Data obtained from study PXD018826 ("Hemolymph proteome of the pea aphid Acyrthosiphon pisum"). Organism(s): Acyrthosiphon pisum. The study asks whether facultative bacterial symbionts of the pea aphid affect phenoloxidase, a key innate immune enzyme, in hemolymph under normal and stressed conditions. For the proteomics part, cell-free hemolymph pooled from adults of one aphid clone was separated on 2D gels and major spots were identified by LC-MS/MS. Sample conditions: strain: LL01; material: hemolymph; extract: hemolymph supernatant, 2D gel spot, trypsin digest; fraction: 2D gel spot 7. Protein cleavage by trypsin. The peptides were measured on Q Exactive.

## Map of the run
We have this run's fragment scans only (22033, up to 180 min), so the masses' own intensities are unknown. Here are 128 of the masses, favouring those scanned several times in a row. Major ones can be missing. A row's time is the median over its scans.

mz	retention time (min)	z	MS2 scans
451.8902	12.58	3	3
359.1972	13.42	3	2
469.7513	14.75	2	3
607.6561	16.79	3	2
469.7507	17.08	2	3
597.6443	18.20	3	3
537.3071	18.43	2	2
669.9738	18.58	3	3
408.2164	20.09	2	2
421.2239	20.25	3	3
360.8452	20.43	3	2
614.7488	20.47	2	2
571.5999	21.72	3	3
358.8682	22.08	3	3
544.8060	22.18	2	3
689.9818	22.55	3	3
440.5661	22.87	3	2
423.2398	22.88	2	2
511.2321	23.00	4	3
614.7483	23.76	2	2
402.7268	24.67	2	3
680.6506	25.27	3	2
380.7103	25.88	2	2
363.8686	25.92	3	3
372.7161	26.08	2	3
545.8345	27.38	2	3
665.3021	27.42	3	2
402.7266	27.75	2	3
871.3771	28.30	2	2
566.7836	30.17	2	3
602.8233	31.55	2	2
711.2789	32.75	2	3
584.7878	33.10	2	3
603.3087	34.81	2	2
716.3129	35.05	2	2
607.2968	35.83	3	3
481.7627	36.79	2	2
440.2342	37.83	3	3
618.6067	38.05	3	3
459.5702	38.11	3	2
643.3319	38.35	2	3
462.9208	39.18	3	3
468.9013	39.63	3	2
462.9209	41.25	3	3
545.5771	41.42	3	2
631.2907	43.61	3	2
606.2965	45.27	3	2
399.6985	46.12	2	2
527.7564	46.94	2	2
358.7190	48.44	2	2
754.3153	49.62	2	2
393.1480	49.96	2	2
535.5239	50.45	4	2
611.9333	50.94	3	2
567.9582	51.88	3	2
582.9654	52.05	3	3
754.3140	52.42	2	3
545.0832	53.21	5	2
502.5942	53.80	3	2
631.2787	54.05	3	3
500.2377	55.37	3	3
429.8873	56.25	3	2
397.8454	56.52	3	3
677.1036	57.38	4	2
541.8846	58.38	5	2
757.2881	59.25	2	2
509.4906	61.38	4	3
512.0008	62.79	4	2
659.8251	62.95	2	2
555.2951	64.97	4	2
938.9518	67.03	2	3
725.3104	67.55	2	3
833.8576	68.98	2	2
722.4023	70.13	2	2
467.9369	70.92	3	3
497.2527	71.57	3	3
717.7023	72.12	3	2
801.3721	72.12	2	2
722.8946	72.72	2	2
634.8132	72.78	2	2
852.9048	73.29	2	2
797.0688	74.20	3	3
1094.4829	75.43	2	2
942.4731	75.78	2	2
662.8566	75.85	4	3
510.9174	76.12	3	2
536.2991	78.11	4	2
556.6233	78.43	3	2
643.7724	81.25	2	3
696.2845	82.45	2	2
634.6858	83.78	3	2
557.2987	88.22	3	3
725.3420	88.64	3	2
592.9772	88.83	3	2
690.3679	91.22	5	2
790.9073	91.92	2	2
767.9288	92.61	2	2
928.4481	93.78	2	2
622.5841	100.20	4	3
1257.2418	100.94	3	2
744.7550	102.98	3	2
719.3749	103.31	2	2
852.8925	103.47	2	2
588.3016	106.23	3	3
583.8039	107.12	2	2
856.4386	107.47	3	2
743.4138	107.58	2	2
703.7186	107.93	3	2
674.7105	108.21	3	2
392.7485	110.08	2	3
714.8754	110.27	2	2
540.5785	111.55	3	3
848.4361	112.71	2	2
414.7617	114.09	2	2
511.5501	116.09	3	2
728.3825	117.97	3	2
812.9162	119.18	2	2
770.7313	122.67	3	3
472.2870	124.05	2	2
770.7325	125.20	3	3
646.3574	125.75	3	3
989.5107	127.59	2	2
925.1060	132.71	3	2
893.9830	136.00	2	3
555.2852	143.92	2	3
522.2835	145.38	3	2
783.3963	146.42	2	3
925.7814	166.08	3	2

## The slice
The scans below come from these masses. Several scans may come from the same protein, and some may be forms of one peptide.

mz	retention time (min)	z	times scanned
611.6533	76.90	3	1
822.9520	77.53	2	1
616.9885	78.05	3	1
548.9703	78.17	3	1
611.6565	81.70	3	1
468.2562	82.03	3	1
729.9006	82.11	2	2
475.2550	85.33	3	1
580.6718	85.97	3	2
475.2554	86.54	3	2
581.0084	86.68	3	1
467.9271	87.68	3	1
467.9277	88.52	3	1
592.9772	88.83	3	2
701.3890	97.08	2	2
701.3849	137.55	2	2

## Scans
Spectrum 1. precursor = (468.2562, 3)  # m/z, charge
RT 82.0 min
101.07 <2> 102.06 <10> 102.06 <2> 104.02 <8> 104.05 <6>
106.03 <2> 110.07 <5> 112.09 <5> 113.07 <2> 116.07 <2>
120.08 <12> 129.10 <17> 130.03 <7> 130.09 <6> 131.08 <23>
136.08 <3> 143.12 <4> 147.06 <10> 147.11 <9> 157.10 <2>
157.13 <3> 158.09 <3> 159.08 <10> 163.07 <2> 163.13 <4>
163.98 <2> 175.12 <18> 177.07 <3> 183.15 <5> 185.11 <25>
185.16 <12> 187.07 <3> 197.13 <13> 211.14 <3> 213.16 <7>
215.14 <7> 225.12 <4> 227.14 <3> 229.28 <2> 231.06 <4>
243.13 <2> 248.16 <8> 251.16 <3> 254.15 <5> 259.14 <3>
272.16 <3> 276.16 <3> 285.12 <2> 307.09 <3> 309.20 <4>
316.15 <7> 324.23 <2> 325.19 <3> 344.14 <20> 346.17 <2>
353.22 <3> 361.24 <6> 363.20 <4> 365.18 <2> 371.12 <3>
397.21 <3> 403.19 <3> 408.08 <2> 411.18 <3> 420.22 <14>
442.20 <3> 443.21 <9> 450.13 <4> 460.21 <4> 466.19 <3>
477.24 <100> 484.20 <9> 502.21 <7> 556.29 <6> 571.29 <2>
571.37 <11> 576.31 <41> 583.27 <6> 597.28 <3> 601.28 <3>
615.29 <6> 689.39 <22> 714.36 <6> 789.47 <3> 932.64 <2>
Likeliest peptide: SAIN[+0.9840]DIVLVGGSTR
Certainty: 0.98
Protein: Heat shock 70 kDa protein cognate 4 (A0A8R2A6W2)
Ion assignments: 477.24 -> y5, 576.31 -> y6, 131.08 -> a2, 689.39 -> y7, 344.14 -> internal IN[+0.9840]D, 175.12 -> y1, 129.10 -> internal VG-28, 420.22 -> y4, 185.16 -> internal IV-28, 159.08 -> b2, 443.21 -> internal N[+0.9840]DIV, 484.20 -> b5-18, 213.16 -> internal IV, 502.21 -> b5, 615.29 -> b6, 714.36 -> b7, 254.15 -> b3-18, 112.09 -> imm(R-17), 363.20 -> y3, 231.06 -> internal N[+0.9840]D, 460.21 -> y5-17, 158.09 -> y1-17, 403.19 -> y4-17, 272.16 -> b3, 259.14 -> y2-17, 597.28 -> b6-18, 276.16 -> y2, 157.10 -> internal VG, 346.17 -> y3-17

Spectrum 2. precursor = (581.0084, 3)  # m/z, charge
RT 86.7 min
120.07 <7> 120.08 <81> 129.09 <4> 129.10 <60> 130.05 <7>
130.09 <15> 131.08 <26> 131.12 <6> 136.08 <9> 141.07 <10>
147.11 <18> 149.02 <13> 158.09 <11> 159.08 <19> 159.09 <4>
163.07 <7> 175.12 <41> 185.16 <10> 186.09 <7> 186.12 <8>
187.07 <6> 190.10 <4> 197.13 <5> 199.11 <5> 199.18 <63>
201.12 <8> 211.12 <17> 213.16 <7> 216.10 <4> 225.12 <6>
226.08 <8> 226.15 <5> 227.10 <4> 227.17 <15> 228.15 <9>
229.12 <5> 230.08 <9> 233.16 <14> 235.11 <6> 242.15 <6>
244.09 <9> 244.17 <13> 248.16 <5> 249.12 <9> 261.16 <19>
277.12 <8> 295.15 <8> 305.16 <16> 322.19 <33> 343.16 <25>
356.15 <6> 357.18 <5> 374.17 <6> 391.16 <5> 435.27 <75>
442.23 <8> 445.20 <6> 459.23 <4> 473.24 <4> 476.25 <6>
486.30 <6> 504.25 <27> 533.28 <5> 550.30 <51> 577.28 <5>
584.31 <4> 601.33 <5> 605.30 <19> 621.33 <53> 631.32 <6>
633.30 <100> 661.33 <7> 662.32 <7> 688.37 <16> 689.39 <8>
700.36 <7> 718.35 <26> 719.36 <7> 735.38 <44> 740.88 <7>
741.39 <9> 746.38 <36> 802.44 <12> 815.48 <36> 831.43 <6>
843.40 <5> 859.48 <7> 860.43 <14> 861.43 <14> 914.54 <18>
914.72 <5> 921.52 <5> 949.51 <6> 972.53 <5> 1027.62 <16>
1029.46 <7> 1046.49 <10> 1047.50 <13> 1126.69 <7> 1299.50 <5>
Likeliest peptide: SAINDIVLVGGSTRIPK at M+1
Certainty: 0.90
Protein: Heat shock 70 kDa protein cognate 4 (A0A8R2A6W2)
Ion assignments: 129.10 -> y1-18, 815.48 -> y8, 131.08 -> a2, 159.08 -> b2, 147.11 -> y1, 914.54 -> y9, 1027.62 -> y10, 130.09 -> y1-17, 244.17 -> y2, 141.07 -> b2-18, 1126.69 -> y11, 226.15 -> y2-18

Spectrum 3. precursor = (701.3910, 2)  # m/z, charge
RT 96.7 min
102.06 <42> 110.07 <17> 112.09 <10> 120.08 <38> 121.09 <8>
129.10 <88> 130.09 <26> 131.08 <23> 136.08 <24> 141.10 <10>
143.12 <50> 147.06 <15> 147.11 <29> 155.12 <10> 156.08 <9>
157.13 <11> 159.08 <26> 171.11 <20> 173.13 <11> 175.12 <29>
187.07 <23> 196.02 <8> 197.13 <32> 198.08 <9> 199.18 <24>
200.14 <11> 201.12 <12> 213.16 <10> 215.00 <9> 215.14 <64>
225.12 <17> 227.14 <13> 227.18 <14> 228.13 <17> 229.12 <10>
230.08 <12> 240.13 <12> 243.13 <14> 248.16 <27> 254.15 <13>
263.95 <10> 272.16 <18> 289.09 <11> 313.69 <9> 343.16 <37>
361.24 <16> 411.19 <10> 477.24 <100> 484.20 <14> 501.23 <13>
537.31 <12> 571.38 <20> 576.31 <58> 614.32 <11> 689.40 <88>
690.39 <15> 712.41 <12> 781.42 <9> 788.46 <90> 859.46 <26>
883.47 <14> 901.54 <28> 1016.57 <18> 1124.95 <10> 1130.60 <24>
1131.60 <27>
Relative to scan 1, this peptide measures about 0.98 Da lighter. The peaks in common include scan 1's b2, b3, y1, y5, y6 and y7. Shifted by that mass: scan 1's b5 to 501.23, b6 to 614.32.
Likeliest peptide: SAINDIVLVGGSTR
Certainty: 0.99
Protein: Heat shock 70 kDa protein cognate 4 (A0A8R2A6W2)
Ion assignments: 477.24 -> y5, 788.46 -> y8, 689.40 -> y7, 576.31 -> y6, 343.16 -> internal IND, 175.12 -> y1, 901.54 -> y9, 1131.60 -> y11 13C, 159.08 -> b2, 1130.60 -> y11, 131.08 -> a2, 272.16 -> b3, 1016.57 -> y10, 484.20 -> b5-17, 254.15 -> b3-18, 501.23 -> b5, 614.32 -> b6, 112.09 -> imm(R-17)

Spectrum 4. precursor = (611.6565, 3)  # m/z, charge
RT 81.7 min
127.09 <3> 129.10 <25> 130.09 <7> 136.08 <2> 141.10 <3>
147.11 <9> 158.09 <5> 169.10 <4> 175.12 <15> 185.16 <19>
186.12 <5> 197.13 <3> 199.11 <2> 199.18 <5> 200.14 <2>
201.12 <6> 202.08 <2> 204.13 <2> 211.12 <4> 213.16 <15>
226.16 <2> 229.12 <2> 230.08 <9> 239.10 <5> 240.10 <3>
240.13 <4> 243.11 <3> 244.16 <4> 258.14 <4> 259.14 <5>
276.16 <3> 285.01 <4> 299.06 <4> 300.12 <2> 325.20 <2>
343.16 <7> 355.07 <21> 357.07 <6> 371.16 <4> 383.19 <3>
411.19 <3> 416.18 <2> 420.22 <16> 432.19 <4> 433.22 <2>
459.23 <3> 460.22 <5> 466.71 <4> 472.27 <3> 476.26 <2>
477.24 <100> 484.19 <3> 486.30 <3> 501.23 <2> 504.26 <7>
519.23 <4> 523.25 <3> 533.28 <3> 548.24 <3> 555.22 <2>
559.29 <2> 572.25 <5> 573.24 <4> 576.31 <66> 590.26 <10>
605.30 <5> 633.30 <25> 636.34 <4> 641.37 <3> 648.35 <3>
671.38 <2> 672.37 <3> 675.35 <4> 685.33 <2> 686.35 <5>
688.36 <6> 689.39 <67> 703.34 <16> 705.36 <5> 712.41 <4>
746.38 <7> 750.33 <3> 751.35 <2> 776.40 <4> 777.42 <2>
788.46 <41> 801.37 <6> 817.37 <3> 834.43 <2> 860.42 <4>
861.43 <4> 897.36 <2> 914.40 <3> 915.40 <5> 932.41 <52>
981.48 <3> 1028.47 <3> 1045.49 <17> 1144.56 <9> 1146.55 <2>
Against scan 3, the neutral mass is about 431.18 Da heavier. Shared peaks include that scan's y1, y5, y6, y7 and y8. Shifted by that mass: that scan's b2 to 590.26 (b5 here), b3 to 703.34 (b6 here), b5 to 932.41 (b8 here), b6 to 1045.49 (b9 here).
Likeliest peptide: [+57.0215]-MDKSAINDIVLVGGSTR
Certainty: 0.70
Alternatives: another sequence or form (prob. 0.30)
Protein: Heat shock 70 kDa protein cognate 4 (A0A8R2A6W2), if the peptide is right
Ion assignments: 477.24 -> y5, 689.39 -> y7, 576.31 -> y6, 932.41 -> b8, 788.46 -> y8, 185.16 -> internal IV-28, 1045.49 -> b9, 703.34 -> b6, 420.22 -> y4, 175.12 -> y1, 213.16 -> internal IV, 590.26 -> b5, 1144.56 -> b10, 230.08 -> internal ND, 343.16 -> internal IND, 201.12 -> internal DI-28, 915.40 -> b8-17, 572.25 -> b5-18, 259.14 -> y2-17, 460.22 -> y5-17, 158.09 -> y1-17, 466.71 -> b8^2, 675.35 -> a6, 519.23 -> b4, 432.19 -> b3, 914.40 -> b8-18, 523.25 -> b9^2, 459.23 -> y5-18, 672.37 -> y7-17, 1028.47 -> b9-17, 202.08 -> internal GGS, 671.38 -> y7-18, 229.12 -> internal DI, 685.33 -> b6-18, 559.29 -> y6-17

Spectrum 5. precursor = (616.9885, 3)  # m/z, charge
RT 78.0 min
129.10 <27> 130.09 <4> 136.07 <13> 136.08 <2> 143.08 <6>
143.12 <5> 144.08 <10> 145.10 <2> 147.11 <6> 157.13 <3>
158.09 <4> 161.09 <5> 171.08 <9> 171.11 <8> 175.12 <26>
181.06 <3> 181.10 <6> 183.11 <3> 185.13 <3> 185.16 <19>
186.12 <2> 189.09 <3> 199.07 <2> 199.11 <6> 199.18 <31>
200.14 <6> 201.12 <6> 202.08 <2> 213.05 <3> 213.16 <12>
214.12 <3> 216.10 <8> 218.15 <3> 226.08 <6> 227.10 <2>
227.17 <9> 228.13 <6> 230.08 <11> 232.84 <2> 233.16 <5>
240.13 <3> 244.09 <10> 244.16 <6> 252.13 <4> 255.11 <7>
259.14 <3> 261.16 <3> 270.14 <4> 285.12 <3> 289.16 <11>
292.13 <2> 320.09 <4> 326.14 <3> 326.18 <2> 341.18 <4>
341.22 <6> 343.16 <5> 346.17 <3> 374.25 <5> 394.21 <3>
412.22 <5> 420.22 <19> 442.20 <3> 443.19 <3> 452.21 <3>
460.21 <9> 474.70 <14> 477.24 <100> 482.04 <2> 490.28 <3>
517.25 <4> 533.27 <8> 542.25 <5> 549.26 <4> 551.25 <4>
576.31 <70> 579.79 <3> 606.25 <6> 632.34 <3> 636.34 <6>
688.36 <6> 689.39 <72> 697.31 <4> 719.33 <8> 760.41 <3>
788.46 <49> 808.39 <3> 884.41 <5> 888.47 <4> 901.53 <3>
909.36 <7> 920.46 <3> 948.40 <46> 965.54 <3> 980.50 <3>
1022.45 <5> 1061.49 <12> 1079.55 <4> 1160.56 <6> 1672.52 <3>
Against scan 3, this peptide measures about 447.18 Da heavier. Recurring here: scan 3's y1, y5, y6, y7, y8 and y9. Shifted by that mass: that scan's b2 to 606.25 (b5 here), b3 to 719.33 (b6 here), b5 to 948.40 (b8 here), b6 to 1061.49 (b9 here).
Likeliest peptide: [+57.0215]-M[+15.9949]DKSAINDIVLVGGSTR
Certainty: 0.70
Alternatives: another sequence or form (prob. 0.30)
Protein: Heat shock 70 kDa protein cognate 4 (A0A8R2A6W2), if the peptide is right
Ion assignments: 477.24 -> y5, 689.39 -> y7, 576.31 -> y6, 788.46 -> y8, 948.40 -> b8, 175.12 -> y1, 185.16 -> internal IV-28, 420.22 -> y4, 474.70 -> b8^2, 213.16 -> internal IV, 1061.49 -> b9, 230.08 -> internal ND, 460.21 -> y5-17, 171.08 -> internal ST-18, 719.33 -> b6, 1160.56 -> b10, 200.14 -> internal IN-28, 228.13 -> internal IN, 606.25 -> b5, 884.41 -> b8-64, 542.25 -> b5-64, 343.16 -> internal IND, 161.09 -> internal ST-28, 158.09 -> y1-17, 320.09 -> b2, 189.09 -> internal ST, 259.14 -> y2-17, 901.53 -> y9, 214.12 -> internal VGG, 185.13 -> internal AI, 157.13 -> internal AI-28, 346.17 -> y3-17, 202.08 -> internal GGS

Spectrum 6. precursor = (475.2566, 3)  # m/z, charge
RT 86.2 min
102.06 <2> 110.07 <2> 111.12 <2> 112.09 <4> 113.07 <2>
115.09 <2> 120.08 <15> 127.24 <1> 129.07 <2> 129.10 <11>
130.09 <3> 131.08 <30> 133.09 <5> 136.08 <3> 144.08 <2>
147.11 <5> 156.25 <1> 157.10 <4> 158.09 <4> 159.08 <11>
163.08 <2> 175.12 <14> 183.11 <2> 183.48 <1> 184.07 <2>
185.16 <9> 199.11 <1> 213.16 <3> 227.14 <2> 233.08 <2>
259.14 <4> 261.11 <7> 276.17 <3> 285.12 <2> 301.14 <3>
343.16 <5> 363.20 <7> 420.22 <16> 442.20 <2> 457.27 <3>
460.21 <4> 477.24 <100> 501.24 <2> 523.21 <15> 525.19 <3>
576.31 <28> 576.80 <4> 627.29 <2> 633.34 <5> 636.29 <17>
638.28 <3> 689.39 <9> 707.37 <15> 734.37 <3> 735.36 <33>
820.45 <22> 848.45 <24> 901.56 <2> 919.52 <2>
Relative to scan 3, the neutral mass is about 21.98 Da heavier. Shared peaks include that scan's b2, y1, y5, y6 and y7. Shifted by that mass: that scan's b5 to 523.21, b6 to 636.29.
Likeliest peptide: SAINDIVLVGGSTR with a sodium ion in place of a proton (+21.982 Da); the site is not settled
Certainty: 0.90
Protein: Heat shock 70 kDa protein cognate 4 (A0A8R2A6W2)
Ion assignments: 477.24 -> y5, 735.36 -> b7, 131.08 -> a2, 576.31 -> y6, 848.45 -> b8, 820.45 -> a8, 636.29 -> b6, 420.22 -> y4, 707.37 -> a7, 523.21 -> b5, 175.12 -> y1, 159.08 -> b2, 129.10 -> internal VG-28, 689.39 -> y7, 185.16 -> internal IV-28, 363.20 -> y3, 633.34 -> y12^2, 576.80 -> y11^2, 460.21 -> y5-17, 259.14 -> y2-17, 158.09 -> y1-17, 112.09 -> imm(R-17), 157.10 -> internal VG, 213.16 -> internal IV, 276.17 -> y2

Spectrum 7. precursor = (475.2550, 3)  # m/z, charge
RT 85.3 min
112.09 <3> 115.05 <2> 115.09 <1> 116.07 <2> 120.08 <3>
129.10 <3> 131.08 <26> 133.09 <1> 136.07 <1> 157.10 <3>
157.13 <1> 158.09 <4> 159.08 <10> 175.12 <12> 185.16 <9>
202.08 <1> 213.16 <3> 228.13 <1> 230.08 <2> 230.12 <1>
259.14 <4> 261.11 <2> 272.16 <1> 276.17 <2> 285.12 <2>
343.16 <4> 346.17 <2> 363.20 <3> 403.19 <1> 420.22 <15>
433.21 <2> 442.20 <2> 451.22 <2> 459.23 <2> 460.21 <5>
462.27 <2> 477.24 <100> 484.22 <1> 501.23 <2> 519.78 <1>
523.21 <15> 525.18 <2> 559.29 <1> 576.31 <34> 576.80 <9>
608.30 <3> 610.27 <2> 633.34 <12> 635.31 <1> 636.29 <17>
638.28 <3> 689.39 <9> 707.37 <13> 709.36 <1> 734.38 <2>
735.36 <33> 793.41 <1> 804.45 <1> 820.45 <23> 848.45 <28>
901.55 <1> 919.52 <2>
The same precursor as scan 6. The peaks in common include scan 6's y2, y3, y4, y5, y6, y7, y11^2 and y12^2.
Likeliest peptide: SAINDIVLVGGSTR with a sodium ion in place of a proton (+21.982 Da) (unlocalised)
Certainty: 0.90
Protein: Heat shock 70 kDa protein cognate 4 (A0A8R2A6W2)
Ion assignments: 477.24 -> y5, 576.31 -> y6, 735.36 -> b7, 848.45 -> b8, 131.08 -> a2, 820.45 -> a8, 636.29 -> b6, 523.21 -> b5, 420.22 -> y4, 707.37 -> a7, 175.12 -> y1, 633.34 -> y12^2, 159.08 -> b2, 576.80 -> y11^2, 689.39 -> y7, 185.16 -> internal IV-28, 460.21 -> y5-17, 259.14 -> y2-17, 158.09 -> y1-17, 363.20 -> y3, 213.16 -> internal IV, 129.10 -> internal VG-28, 112.09 -> imm(R-17), 608.30 -> a6, 157.10 -> internal VG, 276.17 -> y2, 459.23 -> y5-18, 346.17 -> y3-17, 115.05 -> internal GG, 519.78 -> y10^2, 403.19 -> y4-17, 228.13 -> internal IN, 230.12 -> y5-18^2, 272.16 -> b3, 901.55 -> y9, 202.08 -> internal GGS

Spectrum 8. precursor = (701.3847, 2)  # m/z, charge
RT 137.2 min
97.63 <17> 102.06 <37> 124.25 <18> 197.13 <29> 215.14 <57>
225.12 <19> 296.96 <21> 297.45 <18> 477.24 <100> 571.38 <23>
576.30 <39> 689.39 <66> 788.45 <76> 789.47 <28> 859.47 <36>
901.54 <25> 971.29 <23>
Same precursor as scan 3, but 40 min later. Shared peaks include scan 3's y5, y6, y7, y8 and y9.
Likeliest peptide: SAINDIVLVGGSTR
Certainty: 0.90
Protein: Heat shock 70 kDa protein cognate 4 (A0A8R2A6W2)
Ion assignments: 477.24 -> y5, 788.45 -> y8, 689.39 -> y7, 576.30 -> y6, 901.54 -> y9

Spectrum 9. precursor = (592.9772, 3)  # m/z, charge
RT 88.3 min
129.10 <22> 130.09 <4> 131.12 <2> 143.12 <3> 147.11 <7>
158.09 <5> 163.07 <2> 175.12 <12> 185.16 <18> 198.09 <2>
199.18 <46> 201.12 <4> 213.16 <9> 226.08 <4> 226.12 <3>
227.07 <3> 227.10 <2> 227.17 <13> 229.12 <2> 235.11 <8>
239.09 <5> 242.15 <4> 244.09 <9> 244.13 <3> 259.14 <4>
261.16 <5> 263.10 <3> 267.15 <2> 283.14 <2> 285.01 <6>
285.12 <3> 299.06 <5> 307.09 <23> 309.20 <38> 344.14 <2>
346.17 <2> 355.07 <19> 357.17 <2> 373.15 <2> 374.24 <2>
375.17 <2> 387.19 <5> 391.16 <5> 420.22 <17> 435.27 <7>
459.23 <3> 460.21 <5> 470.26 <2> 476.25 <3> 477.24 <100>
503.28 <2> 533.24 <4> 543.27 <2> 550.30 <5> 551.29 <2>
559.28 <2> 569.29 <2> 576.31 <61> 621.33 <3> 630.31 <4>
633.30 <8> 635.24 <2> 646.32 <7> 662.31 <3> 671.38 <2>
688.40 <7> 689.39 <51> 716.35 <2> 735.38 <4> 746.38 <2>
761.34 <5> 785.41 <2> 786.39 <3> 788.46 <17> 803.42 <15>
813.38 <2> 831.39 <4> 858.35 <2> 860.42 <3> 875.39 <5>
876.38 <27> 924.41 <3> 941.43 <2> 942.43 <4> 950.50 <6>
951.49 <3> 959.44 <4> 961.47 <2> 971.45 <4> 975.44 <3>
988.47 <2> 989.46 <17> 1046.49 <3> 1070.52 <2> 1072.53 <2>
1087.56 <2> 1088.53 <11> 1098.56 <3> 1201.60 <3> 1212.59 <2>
Against scan 1, this peptide measures about 374.16 Da heavier. The peaks in common include scan 1's y1, y4, y5, y6 and y7. Shifted by that mass: scan 1's b2 to 533.24 (b5 here), b3 to 646.32 (b6 here), b5 to 876.38 (b8 here), b6 to 989.46 (b9 here), b7 to 1088.53 (b10 here).
Likeliest peptide: MDKSAIN[+0.9840]DIVLVGGSTR
Certainty: 0.99
Protein: Heat shock 70 kDa protein cognate 4 (A0A8R2A6W2)
Ion assignments: 477.24 -> y5, 576.31 -> y6, 689.39 -> y7, 876.38 -> b8, 185.16 -> internal IV-28, 420.22 -> y4, 788.46 -> y8, 989.46 -> b9, 175.12 -> y1, 1088.53 -> b10, 213.16 -> internal IV, 646.32 -> b6, 460.21 -> y5-17, 387.19 -> internal SAIN[+0.9840], 158.09 -> y1-17, 259.14 -> y2-17, 971.45 -> b9-18, 201.12 -> internal IN[+0.9840]-28, 533.24 -> b5, 1201.60 -> b11, 459.23 -> y5-18, 244.13 -> internal DK, 1070.52 -> b10-18, 671.38 -> y7-18, 559.28 -> y6-17, 375.17 -> b3, 344.14 -> internal IN[+0.9840]D, 229.12 -> internal IN[+0.9840], 961.47 -> a9, 346.17 -> y3-17

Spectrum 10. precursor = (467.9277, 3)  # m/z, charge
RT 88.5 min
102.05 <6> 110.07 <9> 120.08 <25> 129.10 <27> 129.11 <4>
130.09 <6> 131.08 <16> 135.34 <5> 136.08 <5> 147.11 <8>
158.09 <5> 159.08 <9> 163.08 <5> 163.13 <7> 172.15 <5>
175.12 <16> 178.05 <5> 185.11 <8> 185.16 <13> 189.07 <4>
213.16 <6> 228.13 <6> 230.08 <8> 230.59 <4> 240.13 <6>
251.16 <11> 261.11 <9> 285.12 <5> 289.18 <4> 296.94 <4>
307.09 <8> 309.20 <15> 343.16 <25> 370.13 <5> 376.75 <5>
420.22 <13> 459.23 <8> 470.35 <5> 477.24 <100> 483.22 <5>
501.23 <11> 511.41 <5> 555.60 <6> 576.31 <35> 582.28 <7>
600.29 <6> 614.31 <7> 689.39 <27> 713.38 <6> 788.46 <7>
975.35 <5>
The same neutral mass as scan 3, in a different charge state, but 8 min earlier. The peaks in common include that scan's b2, b5, b6, y1, y5, y6, y7 and y8.
Likeliest peptide: SAINDIVLVGGSTR
Certainty: 0.99
Protein: Heat shock 70 kDa protein cognate 4 (A0A8R2A6W2)
Ion assignments: 477.24 -> y5, 576.31 -> y6, 689.39 -> y7, 343.16 -> internal IND, 175.12 -> y1, 131.08 -> a2, 420.22 -> y4, 185.16 -> internal IV-28, 501.23 -> b5, 159.08 -> b2, 459.23 -> y5-18, 230.08 -> internal ND, 614.31 -> b6, 788.46 -> y8, 713.38 -> b7, 213.16 -> internal IV, 228.13 -> internal IN, 483.22 -> b5-18, 158.09 -> y1-17

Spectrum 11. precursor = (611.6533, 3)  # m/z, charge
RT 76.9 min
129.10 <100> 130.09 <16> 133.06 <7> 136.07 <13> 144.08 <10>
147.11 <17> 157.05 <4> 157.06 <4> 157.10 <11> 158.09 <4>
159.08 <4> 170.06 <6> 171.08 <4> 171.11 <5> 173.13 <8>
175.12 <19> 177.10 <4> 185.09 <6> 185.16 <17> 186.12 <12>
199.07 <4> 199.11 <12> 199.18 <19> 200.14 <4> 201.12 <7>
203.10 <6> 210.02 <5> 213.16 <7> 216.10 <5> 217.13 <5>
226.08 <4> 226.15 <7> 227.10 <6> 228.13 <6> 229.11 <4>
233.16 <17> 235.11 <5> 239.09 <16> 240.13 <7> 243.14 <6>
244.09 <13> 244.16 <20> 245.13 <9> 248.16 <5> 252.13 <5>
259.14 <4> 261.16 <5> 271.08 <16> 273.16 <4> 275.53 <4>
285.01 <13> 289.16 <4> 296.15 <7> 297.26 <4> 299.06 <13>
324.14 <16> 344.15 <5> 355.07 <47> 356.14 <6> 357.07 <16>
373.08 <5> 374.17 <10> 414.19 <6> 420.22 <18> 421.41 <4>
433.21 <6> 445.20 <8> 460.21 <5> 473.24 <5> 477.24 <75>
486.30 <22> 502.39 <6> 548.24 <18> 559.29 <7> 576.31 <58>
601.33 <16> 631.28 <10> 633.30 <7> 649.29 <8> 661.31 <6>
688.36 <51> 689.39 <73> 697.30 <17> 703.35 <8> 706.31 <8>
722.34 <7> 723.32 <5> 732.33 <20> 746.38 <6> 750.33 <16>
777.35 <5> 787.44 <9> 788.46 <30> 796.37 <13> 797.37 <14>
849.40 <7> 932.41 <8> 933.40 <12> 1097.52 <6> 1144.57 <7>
Relative to scan 9, the neutral mass is about 56.03 Da heavier. Recurring here: that scan's y1, y4, y5, y6, y7 and y8. Moved by the same mass: that scan's b8 to 932.41, b10 to 1144.57.
Likeliest peptide: [+57.0215]-MDKSAINDIVLVGGSTR
Certainty: 0.60
Alternatives: another sequence or form (prob. 0.40)
Protein: Heat shock 70 kDa protein cognate 4 (A0A8R2A6W2), if the peptide is right
Ion assignments: 477.24 -> y5, 689.39 -> y7, 576.31 -> y6, 788.46 -> y8, 175.12 -> y1, 420.22 -> y4, 703.35 -> b6, 932.41 -> b8, 559.29 -> y6-17, 1144.57 -> b10, 414.19 -> internal AIND, 460.21 -> y5-17, 259.14 -> y2-17, 158.09 -> y1-17

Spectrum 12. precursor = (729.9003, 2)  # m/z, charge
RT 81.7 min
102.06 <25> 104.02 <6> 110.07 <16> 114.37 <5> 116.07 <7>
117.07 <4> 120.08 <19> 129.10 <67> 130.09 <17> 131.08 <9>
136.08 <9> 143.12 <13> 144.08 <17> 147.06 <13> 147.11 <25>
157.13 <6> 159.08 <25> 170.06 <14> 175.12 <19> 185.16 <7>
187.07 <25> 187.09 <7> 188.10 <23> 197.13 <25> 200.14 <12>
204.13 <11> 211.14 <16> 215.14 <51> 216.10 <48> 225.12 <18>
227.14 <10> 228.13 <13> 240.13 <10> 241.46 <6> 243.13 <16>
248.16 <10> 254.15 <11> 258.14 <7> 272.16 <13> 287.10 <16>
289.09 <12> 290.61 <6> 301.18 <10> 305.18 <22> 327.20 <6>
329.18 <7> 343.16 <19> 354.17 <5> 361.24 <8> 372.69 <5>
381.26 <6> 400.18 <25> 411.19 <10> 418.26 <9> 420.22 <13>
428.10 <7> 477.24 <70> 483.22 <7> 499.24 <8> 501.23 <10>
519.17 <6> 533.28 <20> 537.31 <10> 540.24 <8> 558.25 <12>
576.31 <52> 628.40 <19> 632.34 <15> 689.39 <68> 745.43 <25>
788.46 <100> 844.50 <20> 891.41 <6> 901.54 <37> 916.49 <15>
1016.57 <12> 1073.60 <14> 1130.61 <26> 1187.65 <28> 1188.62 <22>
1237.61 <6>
Relative to scan 3, the neutral mass is about 57.02 Da heavier. Shared peaks include that scan's y1, y5, y6, y7, y8, y9, y10 and y11. Shifted by that mass: that scan's b2 to 216.10, b3 to 329.18, b5 to 558.25.
Likeliest peptide: [+57.0215]-SAINDIVLVGGSTR
Certainty: 0.55
Alternatives: another sequence or form (prob. 0.45)
Protein: Heat shock 70 kDa protein cognate 4 (A0A8R2A6W2), if the peptide is right
Ion assignments: 788.46 -> y8, 477.24 -> y5, 689.39 -> y7, 576.31 -> y6, 216.10 -> b2, 901.54 -> y9, 1130.61 -> y11, 188.10 -> a2, 343.16 -> internal IND, 175.12 -> y1, 420.22 -> y4, 1016.57 -> y10, 558.25 -> b5, 301.18 -> a3, 540.24 -> b5-18, 329.18 -> b3, 327.20 -> internal LVGG, 117.07 -> a1

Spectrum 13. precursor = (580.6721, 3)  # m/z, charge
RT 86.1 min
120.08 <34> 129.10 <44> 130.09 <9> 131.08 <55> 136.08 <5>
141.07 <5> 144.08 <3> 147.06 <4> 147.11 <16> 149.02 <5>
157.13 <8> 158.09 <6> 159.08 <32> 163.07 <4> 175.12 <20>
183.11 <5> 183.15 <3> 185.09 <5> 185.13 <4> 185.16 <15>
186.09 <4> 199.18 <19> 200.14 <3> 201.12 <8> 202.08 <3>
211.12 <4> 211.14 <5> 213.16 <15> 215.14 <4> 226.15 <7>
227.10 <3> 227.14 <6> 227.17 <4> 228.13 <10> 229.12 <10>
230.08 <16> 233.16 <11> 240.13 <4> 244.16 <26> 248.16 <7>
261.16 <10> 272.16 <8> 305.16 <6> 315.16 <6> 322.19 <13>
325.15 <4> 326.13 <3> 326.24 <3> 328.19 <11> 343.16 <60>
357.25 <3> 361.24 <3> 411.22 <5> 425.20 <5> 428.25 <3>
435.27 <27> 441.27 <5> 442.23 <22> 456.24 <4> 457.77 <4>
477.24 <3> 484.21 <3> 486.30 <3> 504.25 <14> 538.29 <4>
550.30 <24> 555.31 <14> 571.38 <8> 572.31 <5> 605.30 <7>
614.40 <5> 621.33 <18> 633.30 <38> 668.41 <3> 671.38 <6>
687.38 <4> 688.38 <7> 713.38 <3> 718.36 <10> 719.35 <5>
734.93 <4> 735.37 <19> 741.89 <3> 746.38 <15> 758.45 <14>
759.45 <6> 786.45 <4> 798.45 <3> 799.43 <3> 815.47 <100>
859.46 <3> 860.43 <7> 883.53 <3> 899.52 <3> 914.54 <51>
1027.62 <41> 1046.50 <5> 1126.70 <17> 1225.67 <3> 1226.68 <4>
Relative to scan 3, the neutral mass is about 338.23 Da heavier. Shared peaks include that scan's b2 and b3. Moved by the same mass: that scan's y5 to 815.47 (y8 here), y6 to 914.54 (y9 here), y7 to 1027.62 (y10 here), y8 to 1126.70 (y11 here).
Likeliest peptide: SAINDIVLVGGSTRIPK
Certainty: 0.99
Protein: Heat shock 70 kDa protein cognate 4 (A0A8R2A6W2)
Ion assignments: 815.47 -> y8, 343.16 -> internal IND, 131.08 -> a2, 914.54 -> y9, 129.10 -> y1-18, 1027.62 -> y10, 159.08 -> b2, 244.16 -> y2, 442.23 -> internal NDIV, 1126.70 -> y11, 147.11 -> y1, 758.45 -> y7, 328.19 -> internal DIV, 130.09 -> y1-17, 272.16 -> b3, 226.15 -> y2-18, 227.14 -> y2-17, 614.40 -> y5, 441.27 -> internal DIVL, 141.07 -> b2-18, 456.24 -> internal INDI, 457.77 -> y9^2, 734.93 -> y14^2, 202.08 -> internal GGS, 357.25 -> y3, 713.38 -> b7, 798.45 -> y8-17, 326.24 -> internal IVL

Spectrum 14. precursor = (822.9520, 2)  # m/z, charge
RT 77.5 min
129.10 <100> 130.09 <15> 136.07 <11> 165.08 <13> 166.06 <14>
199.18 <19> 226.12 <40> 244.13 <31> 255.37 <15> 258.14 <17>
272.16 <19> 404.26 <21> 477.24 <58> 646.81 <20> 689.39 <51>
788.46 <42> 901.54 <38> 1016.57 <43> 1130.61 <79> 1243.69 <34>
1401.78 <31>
Against scan 3, the neutral mass is about 243.12 Da heavier. Shared peaks include that scan's y5, y7, y8, y9, y10 and y11.
Likeliest peptide: DKSAINDIVLVGGSTR
Certainty: 0.99
Protein: Heat shock 70 kDa protein cognate 4 (A0A8R2A6W2)
Ion assignments: 1130.61 -> y11, 477.24 -> y5, 689.39 -> y7, 1016.57 -> y10, 788.46 -> y8, 226.12 -> b2-18, 901.54 -> y9, 1243.69 -> y12, 244.13 -> b2, 272.16 -> internal SAI

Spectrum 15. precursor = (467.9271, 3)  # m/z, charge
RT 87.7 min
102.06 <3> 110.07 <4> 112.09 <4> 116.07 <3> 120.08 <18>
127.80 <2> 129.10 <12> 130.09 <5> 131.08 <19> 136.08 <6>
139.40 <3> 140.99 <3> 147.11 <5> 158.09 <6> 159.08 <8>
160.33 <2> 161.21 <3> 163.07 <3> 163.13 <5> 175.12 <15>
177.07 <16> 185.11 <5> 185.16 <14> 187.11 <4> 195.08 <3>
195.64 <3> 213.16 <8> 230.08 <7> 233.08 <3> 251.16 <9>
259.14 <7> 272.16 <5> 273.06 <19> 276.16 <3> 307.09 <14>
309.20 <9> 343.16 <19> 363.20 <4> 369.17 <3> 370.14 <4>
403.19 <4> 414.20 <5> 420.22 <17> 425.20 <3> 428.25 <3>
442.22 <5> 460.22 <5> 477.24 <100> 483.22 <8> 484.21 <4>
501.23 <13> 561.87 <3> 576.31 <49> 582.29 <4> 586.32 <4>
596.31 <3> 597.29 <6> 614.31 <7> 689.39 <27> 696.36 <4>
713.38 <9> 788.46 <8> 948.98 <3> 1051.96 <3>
The same precursor as scan 10. The peaks in common include scan 10's b6, b7, y1, y4, y5, y6, y7 and y8.
Likeliest peptide: SAINDIVLVGGSTR
Certainty: 0.99
Protein: Heat shock 70 kDa protein cognate 4 (A0A8R2A6W2)
Ion assignments: 477.24 -> y5, 576.31 -> y6, 689.39 -> y7, 343.16 -> internal IND, 131.08 -> a2, 420.22 -> y4, 175.12 -> y1, 185.16 -> internal IV-28, 501.23 -> b5, 713.38 -> b7, 213.16 -> internal IV, 159.08 -> b2, 788.46 -> y8, 483.22 -> b5-18, 230.08 -> internal ND, 614.31 -> b6, 259.14 -> y2-17, 158.09 -> y1-17, 597.29 -> b6-17, 460.22 -> y5-17, 442.22 -> internal NDIV, 272.16 -> b3, 414.20 -> internal AIND, 586.32 -> a6, 696.36 -> b7-17, 112.09 -> imm(R-17), 363.20 -> y3, 403.19 -> y4-17, 276.16 -> y2, 369.17 -> b4-17

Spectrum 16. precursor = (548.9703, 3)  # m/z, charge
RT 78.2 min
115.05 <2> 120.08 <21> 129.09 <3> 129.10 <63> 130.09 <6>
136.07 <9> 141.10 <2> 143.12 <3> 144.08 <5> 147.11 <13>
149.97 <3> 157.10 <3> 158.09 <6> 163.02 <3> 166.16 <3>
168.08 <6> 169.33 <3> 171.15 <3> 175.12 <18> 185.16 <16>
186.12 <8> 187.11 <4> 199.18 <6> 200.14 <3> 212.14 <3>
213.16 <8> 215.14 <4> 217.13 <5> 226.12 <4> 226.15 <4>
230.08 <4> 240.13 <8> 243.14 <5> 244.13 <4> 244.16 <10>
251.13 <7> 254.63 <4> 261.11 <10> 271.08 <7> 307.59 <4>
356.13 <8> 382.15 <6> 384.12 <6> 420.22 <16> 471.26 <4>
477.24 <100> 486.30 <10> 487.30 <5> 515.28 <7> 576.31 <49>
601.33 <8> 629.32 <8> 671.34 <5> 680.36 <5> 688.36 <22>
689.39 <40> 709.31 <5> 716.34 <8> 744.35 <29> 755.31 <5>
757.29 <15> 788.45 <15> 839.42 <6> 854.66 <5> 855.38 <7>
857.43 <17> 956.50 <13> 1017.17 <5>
The same neutral mass as scan 14, at another charge. Recurring here: scan 14's b2, y5, y7 and y8.
Likeliest peptide: DKSAINDIVLVGGSTR
Certainty: 0.98
Protein: Heat shock 70 kDa protein cognate 4 (A0A8R2A6W2)
Ion assignments: 477.24 -> y5, 129.10 -> internal VG-28, 576.31 -> y6, 689.39 -> y7, 744.35 -> b7, 175.12 -> y1, 857.43 -> b8, 420.22 -> y4, 185.16 -> internal IV-28, 788.45 -> y8, 956.50 -> b9, 629.32 -> b6, 601.33 -> a6, 213.16 -> internal IV, 515.28 -> b5, 158.09 -> y1-17, 839.42 -> b8-18, 230.08 -> internal ND, 226.12 -> b2-18, 244.13 -> b2, 157.10 -> internal VG, 115.05 -> internal GG

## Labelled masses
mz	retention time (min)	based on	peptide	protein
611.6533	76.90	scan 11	[+57.0215]-MDKSAINDIVLVGGSTR (uncertain)	Heat shock 70 kDa protein cognate 4 (A0A8R2A6W2), if the peptide is right
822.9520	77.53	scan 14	DKSAINDIVLVGGSTR	Heat shock 70 kDa protein cognate 4 (A0A8R2A6W2)
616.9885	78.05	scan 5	[+57.0215]-M[+15.9949]DKSAINDIVLVGGSTR (uncertain)	Heat shock 70 kDa protein cognate 4 (A0A8R2A6W2), if the peptide is right
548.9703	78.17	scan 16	DKSAINDIVLVGGSTR	Heat shock 70 kDa protein cognate 4 (A0A8R2A6W2)
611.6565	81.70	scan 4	[+57.0215]-MDKSAINDIVLVGGSTR (uncertain)	Heat shock 70 kDa protein cognate 4 (A0A8R2A6W2), if the peptide is right
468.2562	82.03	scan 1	SAIN[+0.9840]DIVLVGGSTR	Heat shock 70 kDa protein cognate 4 (A0A8R2A6W2)
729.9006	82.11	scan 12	[+57.0215]-SAINDIVLVGGSTR (uncertain)	Heat shock 70 kDa protein cognate 4 (A0A8R2A6W2), if the peptide is right
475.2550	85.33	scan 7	SAINDIVLVGGSTR with a sodium ion in place of a proton (+21.982 Da); the site is not settled	Heat shock 70 kDa protein cognate 4 (A0A8R2A6W2)
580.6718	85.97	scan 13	SAINDIVLVGGSTRIPK	Heat shock 70 kDa protein cognate 4 (A0A8R2A6W2)
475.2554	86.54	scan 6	SAINDIVLVGGSTR with a sodium ion in place of a proton (+21.982 Da); the site is not settled	Heat shock 70 kDa protein cognate 4 (A0A8R2A6W2)
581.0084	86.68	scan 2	SAINDIVLVGGSTRIPK at M+1	Heat shock 70 kDa protein cognate 4 (A0A8R2A6W2)
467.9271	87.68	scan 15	SAINDIVLVGGSTR	Heat shock 70 kDa protein cognate 4 (A0A8R2A6W2)
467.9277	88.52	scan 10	SAINDIVLVGGSTR	Heat shock 70 kDa protein cognate 4 (A0A8R2A6W2)
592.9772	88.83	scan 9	MDKSAIN[+0.9840]DIVLVGGSTR	Heat shock 70 kDa protein cognate 4 (A0A8R2A6W2)
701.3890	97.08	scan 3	SAINDIVLVGGSTR	Heat shock 70 kDa protein cognate 4 (A0A8R2A6W2)
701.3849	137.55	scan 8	SAINDIVLVGGSTR	Heat shock 70 kDa protein cognate 4 (A0A8R2A6W2)

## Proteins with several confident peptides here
- Scans 1, 2, 3, 6, 7, 8, 9, 10, 13, 14, 15 and 16: 4 peptides of Heat shock 70 kDa protein cognate 4 (A0A8R2A6W2). These scans cover residues 327-346 of its 654 residues. Scans 4, 5, 11 and 12 may belong here too.